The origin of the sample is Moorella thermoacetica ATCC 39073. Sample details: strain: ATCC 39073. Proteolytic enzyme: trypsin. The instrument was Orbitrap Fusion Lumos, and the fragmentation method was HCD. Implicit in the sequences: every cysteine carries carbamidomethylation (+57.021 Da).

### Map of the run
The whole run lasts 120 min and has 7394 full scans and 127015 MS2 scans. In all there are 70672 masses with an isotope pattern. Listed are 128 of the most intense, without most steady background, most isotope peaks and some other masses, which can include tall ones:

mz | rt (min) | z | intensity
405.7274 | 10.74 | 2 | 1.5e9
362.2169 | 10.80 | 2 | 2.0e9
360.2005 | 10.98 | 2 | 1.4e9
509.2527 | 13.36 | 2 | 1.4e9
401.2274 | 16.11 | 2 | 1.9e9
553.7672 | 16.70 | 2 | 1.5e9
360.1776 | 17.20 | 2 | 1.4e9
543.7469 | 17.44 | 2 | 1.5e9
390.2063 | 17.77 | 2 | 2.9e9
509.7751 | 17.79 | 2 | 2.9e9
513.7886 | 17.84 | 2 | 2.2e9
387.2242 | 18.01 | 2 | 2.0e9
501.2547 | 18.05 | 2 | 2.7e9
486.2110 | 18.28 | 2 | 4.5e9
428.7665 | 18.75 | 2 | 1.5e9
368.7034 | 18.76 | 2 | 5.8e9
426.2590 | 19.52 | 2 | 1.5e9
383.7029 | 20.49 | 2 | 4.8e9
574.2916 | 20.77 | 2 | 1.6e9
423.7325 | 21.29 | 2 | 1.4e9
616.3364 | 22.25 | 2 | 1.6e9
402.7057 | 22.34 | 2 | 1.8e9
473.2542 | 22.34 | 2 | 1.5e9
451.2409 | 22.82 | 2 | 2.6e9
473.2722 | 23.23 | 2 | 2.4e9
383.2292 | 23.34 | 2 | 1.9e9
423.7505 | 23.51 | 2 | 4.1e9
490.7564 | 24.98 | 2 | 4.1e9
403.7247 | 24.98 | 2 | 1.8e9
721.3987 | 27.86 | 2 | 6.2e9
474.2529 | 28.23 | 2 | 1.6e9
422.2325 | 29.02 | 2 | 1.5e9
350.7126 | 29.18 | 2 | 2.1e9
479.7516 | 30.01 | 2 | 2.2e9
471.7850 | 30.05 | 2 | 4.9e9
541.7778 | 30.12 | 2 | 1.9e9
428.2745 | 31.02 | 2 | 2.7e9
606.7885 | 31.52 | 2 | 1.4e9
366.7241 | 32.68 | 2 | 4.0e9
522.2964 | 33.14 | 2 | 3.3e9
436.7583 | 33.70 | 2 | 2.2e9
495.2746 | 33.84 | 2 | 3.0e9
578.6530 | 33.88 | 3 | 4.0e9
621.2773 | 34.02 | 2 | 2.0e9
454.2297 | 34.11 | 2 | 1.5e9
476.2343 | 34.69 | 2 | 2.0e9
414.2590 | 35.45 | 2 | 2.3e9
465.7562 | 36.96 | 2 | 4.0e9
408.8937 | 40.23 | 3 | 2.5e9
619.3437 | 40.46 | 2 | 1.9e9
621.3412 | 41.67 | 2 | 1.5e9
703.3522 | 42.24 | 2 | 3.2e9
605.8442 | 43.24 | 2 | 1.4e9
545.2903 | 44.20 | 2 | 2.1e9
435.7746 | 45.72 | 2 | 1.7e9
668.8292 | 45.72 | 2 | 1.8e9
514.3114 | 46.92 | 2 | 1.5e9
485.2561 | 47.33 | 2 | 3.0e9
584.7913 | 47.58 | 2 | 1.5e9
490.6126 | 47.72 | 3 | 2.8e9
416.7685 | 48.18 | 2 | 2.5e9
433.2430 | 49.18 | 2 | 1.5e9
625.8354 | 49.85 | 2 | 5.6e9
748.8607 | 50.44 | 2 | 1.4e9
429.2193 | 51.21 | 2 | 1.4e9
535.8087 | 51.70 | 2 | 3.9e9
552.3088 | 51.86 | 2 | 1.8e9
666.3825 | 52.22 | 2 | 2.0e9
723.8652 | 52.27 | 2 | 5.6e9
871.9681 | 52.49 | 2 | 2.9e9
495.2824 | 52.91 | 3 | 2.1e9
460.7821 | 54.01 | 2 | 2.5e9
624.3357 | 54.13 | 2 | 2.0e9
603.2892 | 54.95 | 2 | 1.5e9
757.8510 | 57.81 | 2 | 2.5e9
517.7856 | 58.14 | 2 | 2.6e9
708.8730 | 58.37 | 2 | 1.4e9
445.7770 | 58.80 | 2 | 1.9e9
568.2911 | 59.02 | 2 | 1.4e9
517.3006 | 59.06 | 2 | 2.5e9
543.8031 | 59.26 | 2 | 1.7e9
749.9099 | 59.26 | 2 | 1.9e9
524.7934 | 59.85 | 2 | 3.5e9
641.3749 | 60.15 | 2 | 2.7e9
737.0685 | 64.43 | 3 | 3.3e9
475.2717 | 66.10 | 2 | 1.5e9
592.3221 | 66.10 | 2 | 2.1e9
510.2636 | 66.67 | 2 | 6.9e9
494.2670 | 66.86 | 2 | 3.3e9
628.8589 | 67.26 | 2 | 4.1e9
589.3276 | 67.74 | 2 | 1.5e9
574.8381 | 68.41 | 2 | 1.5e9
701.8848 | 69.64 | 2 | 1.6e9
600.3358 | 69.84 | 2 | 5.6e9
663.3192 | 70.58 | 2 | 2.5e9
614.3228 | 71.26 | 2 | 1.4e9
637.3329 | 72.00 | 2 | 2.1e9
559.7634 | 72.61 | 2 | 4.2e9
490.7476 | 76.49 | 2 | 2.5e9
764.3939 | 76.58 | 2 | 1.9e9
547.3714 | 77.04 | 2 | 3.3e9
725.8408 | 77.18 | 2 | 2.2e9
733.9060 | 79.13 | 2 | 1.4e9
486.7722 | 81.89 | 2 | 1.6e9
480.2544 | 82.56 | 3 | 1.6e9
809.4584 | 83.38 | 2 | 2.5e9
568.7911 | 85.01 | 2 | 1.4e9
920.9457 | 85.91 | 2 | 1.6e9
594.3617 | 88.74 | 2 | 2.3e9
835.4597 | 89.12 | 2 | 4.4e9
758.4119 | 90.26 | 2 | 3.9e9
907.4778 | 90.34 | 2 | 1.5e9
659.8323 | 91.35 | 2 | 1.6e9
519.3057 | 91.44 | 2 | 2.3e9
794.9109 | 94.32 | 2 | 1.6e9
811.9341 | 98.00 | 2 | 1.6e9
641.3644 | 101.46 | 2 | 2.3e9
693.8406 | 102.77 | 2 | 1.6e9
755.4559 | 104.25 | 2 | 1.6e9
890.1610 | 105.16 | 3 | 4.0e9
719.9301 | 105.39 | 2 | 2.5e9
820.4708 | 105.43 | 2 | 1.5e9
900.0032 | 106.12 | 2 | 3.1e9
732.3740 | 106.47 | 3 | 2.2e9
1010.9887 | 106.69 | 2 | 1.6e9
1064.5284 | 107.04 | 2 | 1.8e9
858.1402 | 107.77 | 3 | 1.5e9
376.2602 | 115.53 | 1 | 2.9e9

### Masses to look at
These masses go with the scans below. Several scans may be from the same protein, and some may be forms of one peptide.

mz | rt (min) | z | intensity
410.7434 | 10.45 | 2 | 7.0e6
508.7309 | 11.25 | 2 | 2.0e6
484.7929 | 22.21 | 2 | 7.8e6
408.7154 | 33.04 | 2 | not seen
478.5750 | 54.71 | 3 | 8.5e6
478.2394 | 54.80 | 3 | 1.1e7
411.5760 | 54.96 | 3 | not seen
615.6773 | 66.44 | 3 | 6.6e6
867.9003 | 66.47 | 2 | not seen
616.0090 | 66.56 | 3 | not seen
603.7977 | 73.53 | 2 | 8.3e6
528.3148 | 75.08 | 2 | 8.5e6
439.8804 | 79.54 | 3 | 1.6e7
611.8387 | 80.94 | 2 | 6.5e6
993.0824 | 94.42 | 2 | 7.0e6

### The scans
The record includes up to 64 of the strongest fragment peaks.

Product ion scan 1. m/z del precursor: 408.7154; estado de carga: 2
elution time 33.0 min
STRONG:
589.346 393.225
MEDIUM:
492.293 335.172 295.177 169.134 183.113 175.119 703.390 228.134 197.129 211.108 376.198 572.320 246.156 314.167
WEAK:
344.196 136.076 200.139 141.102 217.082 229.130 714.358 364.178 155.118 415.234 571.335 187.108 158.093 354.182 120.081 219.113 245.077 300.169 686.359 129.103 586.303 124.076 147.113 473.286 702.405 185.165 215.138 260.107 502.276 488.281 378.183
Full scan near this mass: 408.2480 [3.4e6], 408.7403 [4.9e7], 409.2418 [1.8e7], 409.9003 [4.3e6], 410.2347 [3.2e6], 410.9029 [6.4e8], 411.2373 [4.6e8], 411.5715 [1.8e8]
Proposed peptides: unidentified

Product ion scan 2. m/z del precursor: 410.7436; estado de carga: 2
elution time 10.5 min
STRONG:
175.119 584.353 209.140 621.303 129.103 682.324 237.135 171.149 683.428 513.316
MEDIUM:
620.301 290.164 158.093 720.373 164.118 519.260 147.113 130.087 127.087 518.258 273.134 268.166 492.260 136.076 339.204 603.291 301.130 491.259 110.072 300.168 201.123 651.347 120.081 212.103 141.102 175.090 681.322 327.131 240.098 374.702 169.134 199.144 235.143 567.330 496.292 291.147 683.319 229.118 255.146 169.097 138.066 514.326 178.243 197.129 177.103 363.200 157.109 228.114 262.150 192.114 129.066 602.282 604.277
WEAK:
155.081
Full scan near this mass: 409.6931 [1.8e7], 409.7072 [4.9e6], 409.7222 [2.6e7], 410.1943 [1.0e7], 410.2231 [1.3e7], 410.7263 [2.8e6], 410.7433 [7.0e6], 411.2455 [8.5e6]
Proposed peptides:
  HVAPVAAR (99%)
Protein: Nuclease SbcCD subunit D (Moth_1789, Q2RHJ9)
Explained peaks:
m/z 110.072: imm. H
m/z 141.102: internal-AP-CO
m/z 157.109: y1-H2O
m/z 158.093: y1-NH3
m/z 169.097: internal-AP
m/z 169.134: internal-PV-CO
m/z 175.119: y1
m/z 197.129: internal-PV
m/z 209.140: a2
m/z 237.135: b2
m/z 268.166: internal-VAP
m/z 290.164: b3-H2O
m/z 300.168: y3-NH3
m/z 339.204: internal-APVA
m/z 496.292: y5-NH3
m/z 513.316: y5
m/z 567.330: y6-NH3
m/z 584.353: y6
m/z 683.428: y7

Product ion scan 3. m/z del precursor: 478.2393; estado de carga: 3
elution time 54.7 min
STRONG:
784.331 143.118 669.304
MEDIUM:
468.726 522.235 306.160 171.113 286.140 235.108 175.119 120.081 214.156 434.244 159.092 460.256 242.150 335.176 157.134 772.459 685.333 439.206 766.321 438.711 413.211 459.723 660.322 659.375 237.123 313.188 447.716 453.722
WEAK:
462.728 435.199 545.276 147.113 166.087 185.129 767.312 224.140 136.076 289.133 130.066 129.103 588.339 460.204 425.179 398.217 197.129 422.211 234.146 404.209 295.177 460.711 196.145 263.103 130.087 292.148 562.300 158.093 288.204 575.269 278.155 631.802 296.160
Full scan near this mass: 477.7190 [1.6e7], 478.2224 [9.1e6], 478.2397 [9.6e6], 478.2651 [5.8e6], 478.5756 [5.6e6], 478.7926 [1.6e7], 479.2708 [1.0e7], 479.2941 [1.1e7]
Proposed peptides:
  FLHTADWQVGMK (90%)
Protein: Nuclease SbcCD subunit D (Moth_1789, Q2RHJ9)
Explained peaks:
m/z 120.081: imm. F
m/z 129.103: y1-H2O
m/z 130.087: y1-NH3
m/z 147.113: y1
m/z 159.092: imm. W
m/z 278.155: y2
m/z 335.176: y3
m/z 398.217: b3
m/z 434.244: y4
m/z 545.276: y5-NH3
m/z 562.300: y5
m/z 685.333: b6

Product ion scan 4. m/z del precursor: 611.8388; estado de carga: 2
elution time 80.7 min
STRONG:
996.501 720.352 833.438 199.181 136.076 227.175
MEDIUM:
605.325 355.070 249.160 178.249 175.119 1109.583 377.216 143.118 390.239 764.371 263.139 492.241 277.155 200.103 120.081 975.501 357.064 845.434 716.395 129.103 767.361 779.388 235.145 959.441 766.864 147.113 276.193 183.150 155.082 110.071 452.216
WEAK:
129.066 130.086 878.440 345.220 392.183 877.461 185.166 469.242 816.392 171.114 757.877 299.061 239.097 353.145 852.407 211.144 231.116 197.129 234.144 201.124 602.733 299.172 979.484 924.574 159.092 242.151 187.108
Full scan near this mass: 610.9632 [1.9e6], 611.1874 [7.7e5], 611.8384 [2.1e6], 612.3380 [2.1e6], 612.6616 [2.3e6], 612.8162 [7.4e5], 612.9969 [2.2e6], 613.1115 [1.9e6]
Proposed peptides:
  LLYLDLDTTR (99%)
Protein: Nuclease SbcCD subunit D (Moth_1789, Q2RHJ9)
Explained peaks:
m/z 136.076: imm. Y
m/z 175.119: y1
m/z 199.181: a2
m/z 227.175: b2
m/z 249.160: internal-LY-CO
m/z 277.155: internal-LY
m/z 377.216: y3
m/z 390.239: b3
m/z 392.183: internal-YLD
m/z 492.241: y4
m/z 605.325: y5
m/z 720.352: y6
m/z 833.438: y7
m/z 996.501: y8
m/z 1109.583: y9

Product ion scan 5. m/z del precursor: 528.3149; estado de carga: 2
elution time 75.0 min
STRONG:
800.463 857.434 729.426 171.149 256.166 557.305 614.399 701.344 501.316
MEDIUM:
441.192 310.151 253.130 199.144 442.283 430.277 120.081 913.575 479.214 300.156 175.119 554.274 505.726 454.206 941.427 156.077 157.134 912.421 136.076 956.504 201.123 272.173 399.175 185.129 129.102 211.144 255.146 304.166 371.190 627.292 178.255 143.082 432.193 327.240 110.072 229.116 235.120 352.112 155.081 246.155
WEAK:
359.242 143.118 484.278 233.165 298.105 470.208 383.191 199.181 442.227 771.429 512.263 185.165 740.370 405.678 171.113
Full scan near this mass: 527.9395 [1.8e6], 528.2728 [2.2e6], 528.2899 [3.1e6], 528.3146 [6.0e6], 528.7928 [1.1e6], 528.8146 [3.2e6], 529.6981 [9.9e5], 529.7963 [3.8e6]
Proposed peptides:
  AAIADLAALAR (99%)
Protein: Nuclease SbcCD subunit D (Moth_1789, Q2RHJ9)
Explained peaks:
m/z 143.082: b2
m/z 175.119: y1
m/z 246.155: y2
m/z 256.166: b3
m/z 300.156: internal-IAD
m/z 359.242: y3
m/z 371.190: internal-AIAD
m/z 430.277: y4
m/z 442.227: b5
m/z 484.278: y10-NH3^2
m/z 501.316: y5
m/z 614.399: y6
m/z 729.426: y7
m/z 800.463: y8
Apparently also in the isolation window: FNHLDLGDIDGIPR, 3+, precursor 527.94. Ions: y2 272.173, b3 399.175, b4 512.263, y5 557.305, b5 627.292, b6 740.370, b8 912.421

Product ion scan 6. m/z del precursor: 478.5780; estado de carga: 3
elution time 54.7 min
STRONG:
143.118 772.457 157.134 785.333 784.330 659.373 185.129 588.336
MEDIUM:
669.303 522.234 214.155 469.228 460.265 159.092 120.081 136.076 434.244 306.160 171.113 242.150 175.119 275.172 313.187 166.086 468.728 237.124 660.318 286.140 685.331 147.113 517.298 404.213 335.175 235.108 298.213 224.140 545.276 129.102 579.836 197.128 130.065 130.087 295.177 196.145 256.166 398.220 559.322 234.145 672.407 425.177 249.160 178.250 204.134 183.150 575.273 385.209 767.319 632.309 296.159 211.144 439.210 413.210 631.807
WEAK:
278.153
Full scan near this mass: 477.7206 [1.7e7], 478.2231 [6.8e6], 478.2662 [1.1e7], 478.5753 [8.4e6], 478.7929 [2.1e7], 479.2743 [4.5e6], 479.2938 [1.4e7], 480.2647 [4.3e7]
Proposed peptides:
  FLHTADWQVGMK via the M+1 peak (85%)
Protein: Nuclease SbcCD subunit D (Moth_1789, Q2RHJ9)
Explained peaks:
m/z 120.081: imm. F
m/z 129.102: y1-H2O
m/z 130.087: y1-NH3
m/z 147.113: y1
m/z 159.092: imm. W
m/z 278.153: y2
m/z 335.175: y3
m/z 398.220: b3
m/z 434.244: y4
m/z 545.276: y5-NH3
m/z 685.331: b6

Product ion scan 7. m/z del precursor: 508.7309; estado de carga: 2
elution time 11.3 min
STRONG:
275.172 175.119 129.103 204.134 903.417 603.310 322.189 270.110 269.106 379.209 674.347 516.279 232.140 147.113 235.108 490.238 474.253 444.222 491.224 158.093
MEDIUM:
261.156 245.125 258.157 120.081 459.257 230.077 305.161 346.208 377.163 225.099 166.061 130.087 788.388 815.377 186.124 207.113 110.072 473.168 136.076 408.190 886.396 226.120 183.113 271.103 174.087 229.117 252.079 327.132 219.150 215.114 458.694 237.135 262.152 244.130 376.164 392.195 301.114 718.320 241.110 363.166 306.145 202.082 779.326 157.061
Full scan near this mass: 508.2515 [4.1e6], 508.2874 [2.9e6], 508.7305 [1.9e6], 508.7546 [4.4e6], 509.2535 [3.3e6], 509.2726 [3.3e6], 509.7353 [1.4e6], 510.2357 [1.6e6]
Proposed peptides:
  NSPEDPTEK (90%)
Protein: Nuclease SbcCD subunit D (Moth_1789, Q2RHJ9)
Explained peaks:
m/z 129.103: y1-H2O
m/z 130.087: y1-NH3
m/z 147.113: y1
m/z 174.087: a2
m/z 202.082: b2
m/z 229.117: y4-NH3^2
m/z 408.190: y7^2
m/z 474.253: y4
m/z 718.320: y6
m/z 815.377: y7

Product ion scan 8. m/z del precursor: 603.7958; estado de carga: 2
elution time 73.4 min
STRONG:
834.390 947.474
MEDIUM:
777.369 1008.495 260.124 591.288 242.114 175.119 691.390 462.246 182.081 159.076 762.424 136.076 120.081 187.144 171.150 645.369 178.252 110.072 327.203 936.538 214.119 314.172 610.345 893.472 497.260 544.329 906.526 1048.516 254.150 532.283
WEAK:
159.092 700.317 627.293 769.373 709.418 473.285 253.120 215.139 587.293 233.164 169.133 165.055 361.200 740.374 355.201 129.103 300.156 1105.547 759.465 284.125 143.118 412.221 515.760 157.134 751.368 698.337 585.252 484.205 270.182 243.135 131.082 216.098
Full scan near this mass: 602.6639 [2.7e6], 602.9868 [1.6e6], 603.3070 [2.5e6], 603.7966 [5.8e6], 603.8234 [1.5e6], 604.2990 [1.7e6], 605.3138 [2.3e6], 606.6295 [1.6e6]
Proposed peptides:
  TGTLGWETWR (90%)
Protein: Nuclease SbcCD subunit D (Moth_1789, Q2RHJ9)
Explained peaks:
m/z 131.082: a2
m/z 159.076: b2
m/z 159.092: imm. W
m/z 175.119: y1
m/z 187.144: internal-TL-CO
m/z 215.139: internal-TL
m/z 242.114: b3-H2O
m/z 260.124: b3
m/z 355.201: b4-H2O
m/z 361.200: y2
m/z 412.221: b5-H2O
m/z 462.246: y3
m/z 515.760: y8-H2O^2
m/z 591.288: y4
m/z 777.369: y5
m/z 834.390: y6
m/z 947.474: y7
m/z 1048.516: y8
m/z 1105.547: y9

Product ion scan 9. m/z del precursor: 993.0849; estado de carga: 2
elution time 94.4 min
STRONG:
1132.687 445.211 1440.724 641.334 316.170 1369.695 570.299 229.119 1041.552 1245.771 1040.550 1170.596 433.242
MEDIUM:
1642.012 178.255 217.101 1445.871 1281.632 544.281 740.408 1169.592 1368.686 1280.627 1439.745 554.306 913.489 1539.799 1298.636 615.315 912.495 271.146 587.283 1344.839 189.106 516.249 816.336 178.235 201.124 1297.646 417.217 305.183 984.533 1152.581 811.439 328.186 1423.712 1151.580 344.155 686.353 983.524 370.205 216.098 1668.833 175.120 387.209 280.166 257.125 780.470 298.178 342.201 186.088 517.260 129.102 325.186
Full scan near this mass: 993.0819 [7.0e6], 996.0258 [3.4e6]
Proposed peptides:
  TNQPVTVLPGVVLLPAPNR (99%)
Protein: Nuclease SbcCD subunit D (Moth_1789, Q2RHJ9)
Explained peaks:
m/z 175.120: y1
m/z 216.098: b2
m/z 280.166: internal-PVT-H2O
m/z 298.178: internal-PVT
m/z 325.186: internal-QPV
m/z 344.155: b3
m/z 554.306: y5
m/z 641.334: b6
m/z 780.470: y7
m/z 1132.687: y11
m/z 1245.771: y12
m/z 1344.839: y13
m/z 1642.012: y16

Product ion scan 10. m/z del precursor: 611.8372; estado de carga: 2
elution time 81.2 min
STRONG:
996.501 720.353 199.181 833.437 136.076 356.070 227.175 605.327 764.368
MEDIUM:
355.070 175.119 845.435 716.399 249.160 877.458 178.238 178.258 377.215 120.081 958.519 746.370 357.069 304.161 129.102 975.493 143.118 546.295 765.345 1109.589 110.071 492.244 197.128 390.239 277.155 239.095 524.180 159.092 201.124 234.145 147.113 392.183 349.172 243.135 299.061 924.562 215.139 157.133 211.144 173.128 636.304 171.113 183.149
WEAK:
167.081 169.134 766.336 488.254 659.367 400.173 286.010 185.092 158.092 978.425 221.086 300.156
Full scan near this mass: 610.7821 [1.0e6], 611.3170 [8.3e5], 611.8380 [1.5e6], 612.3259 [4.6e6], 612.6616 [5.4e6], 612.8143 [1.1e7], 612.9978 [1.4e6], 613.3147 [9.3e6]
Same precursor as scan 4. Shared peaks include scan 4's y1, y3, y4, y5, y6, y7, y8 and y9.
Proposed peptides:
  LLYLDLDTTR (99%)
Protein: Nuclease SbcCD subunit D (Moth_1789, Q2RHJ9)
Explained peaks:
m/z 136.076: imm. Y
m/z 158.092: y1-NH3
m/z 175.119: y1
m/z 199.181: a2
m/z 227.175: b2
m/z 249.160: internal-LY-CO
m/z 277.155: internal-LY
m/z 377.215: y3
m/z 390.239: b3
m/z 392.183: internal-YLD
m/z 492.244: y4
m/z 546.295: y9-H2O^2
m/z 605.327: y5
m/z 720.353: y6
m/z 833.437: y7
m/z 996.501: y8
m/z 1109.589: y9
Apparently also in the isolation window: HPLSSGGQILEGIIEER, 3+, precursor 612.32. Ions: y2 304.161, y6 716.399, b8 764.368, y7 845.435, b9 877.458, y8 958.519

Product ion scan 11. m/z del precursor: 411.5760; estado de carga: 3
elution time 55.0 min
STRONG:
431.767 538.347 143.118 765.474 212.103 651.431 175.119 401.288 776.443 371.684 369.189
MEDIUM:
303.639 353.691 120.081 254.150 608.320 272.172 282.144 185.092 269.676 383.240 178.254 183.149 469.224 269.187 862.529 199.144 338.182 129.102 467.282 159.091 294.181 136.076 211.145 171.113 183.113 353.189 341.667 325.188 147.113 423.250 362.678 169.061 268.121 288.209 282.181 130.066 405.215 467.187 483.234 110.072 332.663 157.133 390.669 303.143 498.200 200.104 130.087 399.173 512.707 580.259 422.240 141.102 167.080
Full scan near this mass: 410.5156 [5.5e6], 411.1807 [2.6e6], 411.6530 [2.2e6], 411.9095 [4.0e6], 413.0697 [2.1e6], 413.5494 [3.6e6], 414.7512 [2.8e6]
Proposed peptides:
  EGLAPNIHLLR (99%)
Protein: Nuclease SbcCD subunit D (Moth_1789, Q2RHJ9)
Explained peaks:
m/z 110.072: imm. H
m/z 169.061: b2-H2O
m/z 175.119: y1
m/z 269.676: y4^2
m/z 282.144: b3-H2O
m/z 282.181: internal-LAP
m/z 325.188: internal-PNI
m/z 383.240: y6^2
m/z 401.288: y3
m/z 423.250: y7-NH3^2
m/z 431.767: y7^2
m/z 467.282: y8^2
m/z 538.347: y4
m/z 651.431: y5
m/z 765.474: y6
m/z 862.529: y7

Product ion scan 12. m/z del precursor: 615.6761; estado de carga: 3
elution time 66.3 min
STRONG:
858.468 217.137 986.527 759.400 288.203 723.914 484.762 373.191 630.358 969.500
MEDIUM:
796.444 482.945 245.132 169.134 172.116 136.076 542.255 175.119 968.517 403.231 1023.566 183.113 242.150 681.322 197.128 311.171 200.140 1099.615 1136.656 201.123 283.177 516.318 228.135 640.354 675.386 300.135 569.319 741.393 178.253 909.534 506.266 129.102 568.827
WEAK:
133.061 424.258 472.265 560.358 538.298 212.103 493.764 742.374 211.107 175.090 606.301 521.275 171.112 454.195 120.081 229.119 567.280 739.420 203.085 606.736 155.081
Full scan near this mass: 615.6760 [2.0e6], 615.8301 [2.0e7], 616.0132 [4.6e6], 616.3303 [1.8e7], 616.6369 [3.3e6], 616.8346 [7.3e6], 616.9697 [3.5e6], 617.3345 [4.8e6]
Proposed peptides:
  MAPVPGGVINIGVAHGSLR (99%)
Protein: Nuclease SbcCD subunit D (Moth_1789, Q2RHJ9)
Explained peaks:
m/z 175.090: a2
m/z 175.119: y1
m/z 203.085: b2
m/z 212.103: internal-PGG
m/z 228.135: internal-GVA
m/z 288.203: y2
m/z 300.135: b3
m/z 311.171: internal-VPGG
m/z 424.258: internal-PGGVI
m/z 538.298: internal-PGGVIN
m/z 568.827: y11^2
m/z 569.319: y5
m/z 640.354: y6
m/z 675.386: y14^2
m/z 723.914: y15^2
m/z 739.420: y7
m/z 796.444: y8
m/z 909.534: y9
m/z 1023.566: y10
m/z 1136.656: y11
Apparently also in the isolation window: MIQVENLDIR, 2+, precursor 615.83. Ions: b2 245.132, b3 373.191, y3 403.231, y4 516.318, y5 630.358, y6 759.400, y7 858.468, y8 986.527, y9 1099.615

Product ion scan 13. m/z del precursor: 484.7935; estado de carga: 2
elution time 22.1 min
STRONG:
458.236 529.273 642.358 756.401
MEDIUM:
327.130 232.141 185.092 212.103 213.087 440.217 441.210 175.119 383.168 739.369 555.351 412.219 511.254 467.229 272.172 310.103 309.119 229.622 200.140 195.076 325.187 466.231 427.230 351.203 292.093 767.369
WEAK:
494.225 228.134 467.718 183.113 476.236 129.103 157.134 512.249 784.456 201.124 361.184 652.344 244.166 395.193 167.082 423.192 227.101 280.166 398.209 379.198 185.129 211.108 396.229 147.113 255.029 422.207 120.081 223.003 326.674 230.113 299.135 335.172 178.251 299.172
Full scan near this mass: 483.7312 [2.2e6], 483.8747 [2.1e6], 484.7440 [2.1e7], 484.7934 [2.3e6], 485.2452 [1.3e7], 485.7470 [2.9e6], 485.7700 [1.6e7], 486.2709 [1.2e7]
Proposed peptides:
  LATQPLTPK (35%)
Protein: Nuclease SbcCD subunit D (Moth_1789, Q2RHJ9), if the peptide is right
Explained peaks:
m/z 129.103: y1-H2O
m/z 147.113: y1
m/z 157.134: a2
m/z 185.129: b2
m/z 244.166: y2
m/z 396.229: b4-H2O
m/z 555.351: y5
m/z 784.456: y7
Apparently also in the isolation window: DPNLAPEGR, 2+, precursor 484.74. Ions: y1 175.119, b2 213.087, y2 232.141, b3 327.130, y3 361.184, b4 440.217, y4 458.236, b5 511.254, y5 529.273, y6 642.358, y7 756.401

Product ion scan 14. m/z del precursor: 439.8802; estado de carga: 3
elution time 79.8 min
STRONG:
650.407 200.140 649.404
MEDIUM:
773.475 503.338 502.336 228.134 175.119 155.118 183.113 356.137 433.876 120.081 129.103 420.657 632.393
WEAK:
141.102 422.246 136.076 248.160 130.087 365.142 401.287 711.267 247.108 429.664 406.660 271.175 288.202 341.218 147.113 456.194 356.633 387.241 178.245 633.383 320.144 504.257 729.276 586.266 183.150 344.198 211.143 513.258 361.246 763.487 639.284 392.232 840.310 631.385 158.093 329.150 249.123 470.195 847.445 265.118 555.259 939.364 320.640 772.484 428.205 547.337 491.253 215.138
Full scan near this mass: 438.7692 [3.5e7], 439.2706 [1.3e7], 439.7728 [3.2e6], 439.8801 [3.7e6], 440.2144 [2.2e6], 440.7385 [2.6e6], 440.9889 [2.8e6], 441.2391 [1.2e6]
Proposed peptides: unassigned

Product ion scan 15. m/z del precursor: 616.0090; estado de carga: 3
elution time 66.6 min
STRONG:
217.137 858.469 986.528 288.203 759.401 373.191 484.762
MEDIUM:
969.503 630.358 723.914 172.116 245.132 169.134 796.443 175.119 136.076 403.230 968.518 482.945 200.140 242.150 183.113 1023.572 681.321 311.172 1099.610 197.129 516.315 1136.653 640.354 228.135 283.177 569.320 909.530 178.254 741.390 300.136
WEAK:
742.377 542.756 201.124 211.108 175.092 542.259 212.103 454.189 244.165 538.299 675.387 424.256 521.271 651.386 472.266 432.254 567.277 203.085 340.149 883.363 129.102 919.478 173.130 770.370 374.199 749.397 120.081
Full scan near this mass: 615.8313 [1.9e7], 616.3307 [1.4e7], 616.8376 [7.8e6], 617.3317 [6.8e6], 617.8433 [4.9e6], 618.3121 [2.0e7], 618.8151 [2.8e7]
Proposed peptides:
  MAPVPGGVINIGVAHGSLR via the M+1 peak (99%)
Protein: Nuclease SbcCD subunit D (Moth_1789, Q2RHJ9)
Explained peaks:
m/z 175.092: a2
m/z 175.119: y1
m/z 203.085: b2
m/z 212.103: internal-PGG
m/z 228.135: internal-GVA
m/z 288.203: y2
m/z 300.136: b3
m/z 311.172: internal-VPGG
m/z 424.256: internal-PGGVI
m/z 432.254: y4
m/z 538.299: internal-PGGVIN
m/z 569.320: y5
m/z 640.354: y6
m/z 675.387: y14^2
m/z 723.914: y15^2
m/z 796.443: y8
m/z 909.530: y9
m/z 919.478: b10-NH3
m/z 1023.572: y10
m/z 1136.653: y11

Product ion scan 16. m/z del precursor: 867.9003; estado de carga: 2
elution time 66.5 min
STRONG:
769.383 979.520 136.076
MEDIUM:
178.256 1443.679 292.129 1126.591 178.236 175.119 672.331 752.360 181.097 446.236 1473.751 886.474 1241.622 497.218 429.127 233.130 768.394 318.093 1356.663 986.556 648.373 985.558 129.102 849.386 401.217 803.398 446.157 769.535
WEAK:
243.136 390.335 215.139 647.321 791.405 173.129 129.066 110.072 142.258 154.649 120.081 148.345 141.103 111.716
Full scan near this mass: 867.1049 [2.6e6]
Proposed peptides:
  YQSDDFPIPPEAAER (99%)
Protein: Nuclease SbcCD subunit D (Moth_1789, Q2RHJ9)
Explained peaks:
m/z 120.081: imm. F
m/z 136.076: imm. Y
m/z 175.119: y1
m/z 292.129: b2
m/z 318.093: internal-SDD
m/z 446.236: y4
m/z 672.331: y6
m/z 752.360: y7-NH3
m/z 769.383: y7
m/z 979.520: y9
m/z 1126.591: y10
m/z 1241.622: y11
m/z 1443.679: y13

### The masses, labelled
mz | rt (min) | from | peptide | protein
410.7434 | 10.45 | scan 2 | HVAPVAAR | Nuclease SbcCD subunit D (Q2RHJ9)
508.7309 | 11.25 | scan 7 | NSPEDPTEK | Nuclease SbcCD subunit D (Q2RHJ9)
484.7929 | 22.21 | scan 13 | LATQPLTPK (only a guess) | Nuclease SbcCD subunit D (Q2RHJ9), if the peptide is right
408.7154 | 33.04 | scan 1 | unassigned | -
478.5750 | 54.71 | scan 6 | FLHTADWQVGMK via the M+1 peak | Nuclease SbcCD subunit D (Q2RHJ9)
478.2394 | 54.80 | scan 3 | FLHTADWQVGMK | Nuclease SbcCD subunit D (Q2RHJ9)
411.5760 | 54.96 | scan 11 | EGLAPNIHLLR | Nuclease SbcCD subunit D (Q2RHJ9)
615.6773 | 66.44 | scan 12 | MAPVPGGVINIGVAHGSLR | Nuclease SbcCD subunit D (Q2RHJ9)
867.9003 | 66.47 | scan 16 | YQSDDFPIPPEAAER | Nuclease SbcCD subunit D (Q2RHJ9)
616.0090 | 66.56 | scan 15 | MAPVPGGVINIGVAHGSLR via the M+1 peak | Nuclease SbcCD subunit D (Q2RHJ9)
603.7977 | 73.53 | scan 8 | TGTLGWETWR | Nuclease SbcCD subunit D (Q2RHJ9)
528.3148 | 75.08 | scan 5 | AAIADLAALAR | Nuclease SbcCD subunit D (Q2RHJ9)
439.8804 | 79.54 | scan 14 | unassigned | -
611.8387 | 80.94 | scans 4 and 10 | LLYLDLDTTR | Nuclease SbcCD subunit D (Q2RHJ9)
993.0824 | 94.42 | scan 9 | TNQPVTVLPGVVLLPAPNR | Nuclease SbcCD subunit D (Q2RHJ9)

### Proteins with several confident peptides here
- Scans 2, 3, 4, 5, 6, 7, 8, 9, 10, 11, 12, 15 and 16: 10 peptides of Nuclease SbcCD subunit D (Moth_1789, Q2RHJ9). These scans cover residues 15-26, 29-36, 115-144, 147-174, 179-193, 252-261, 317-326 and 348-358 of its 409 residues. Scan 13 may belong here too.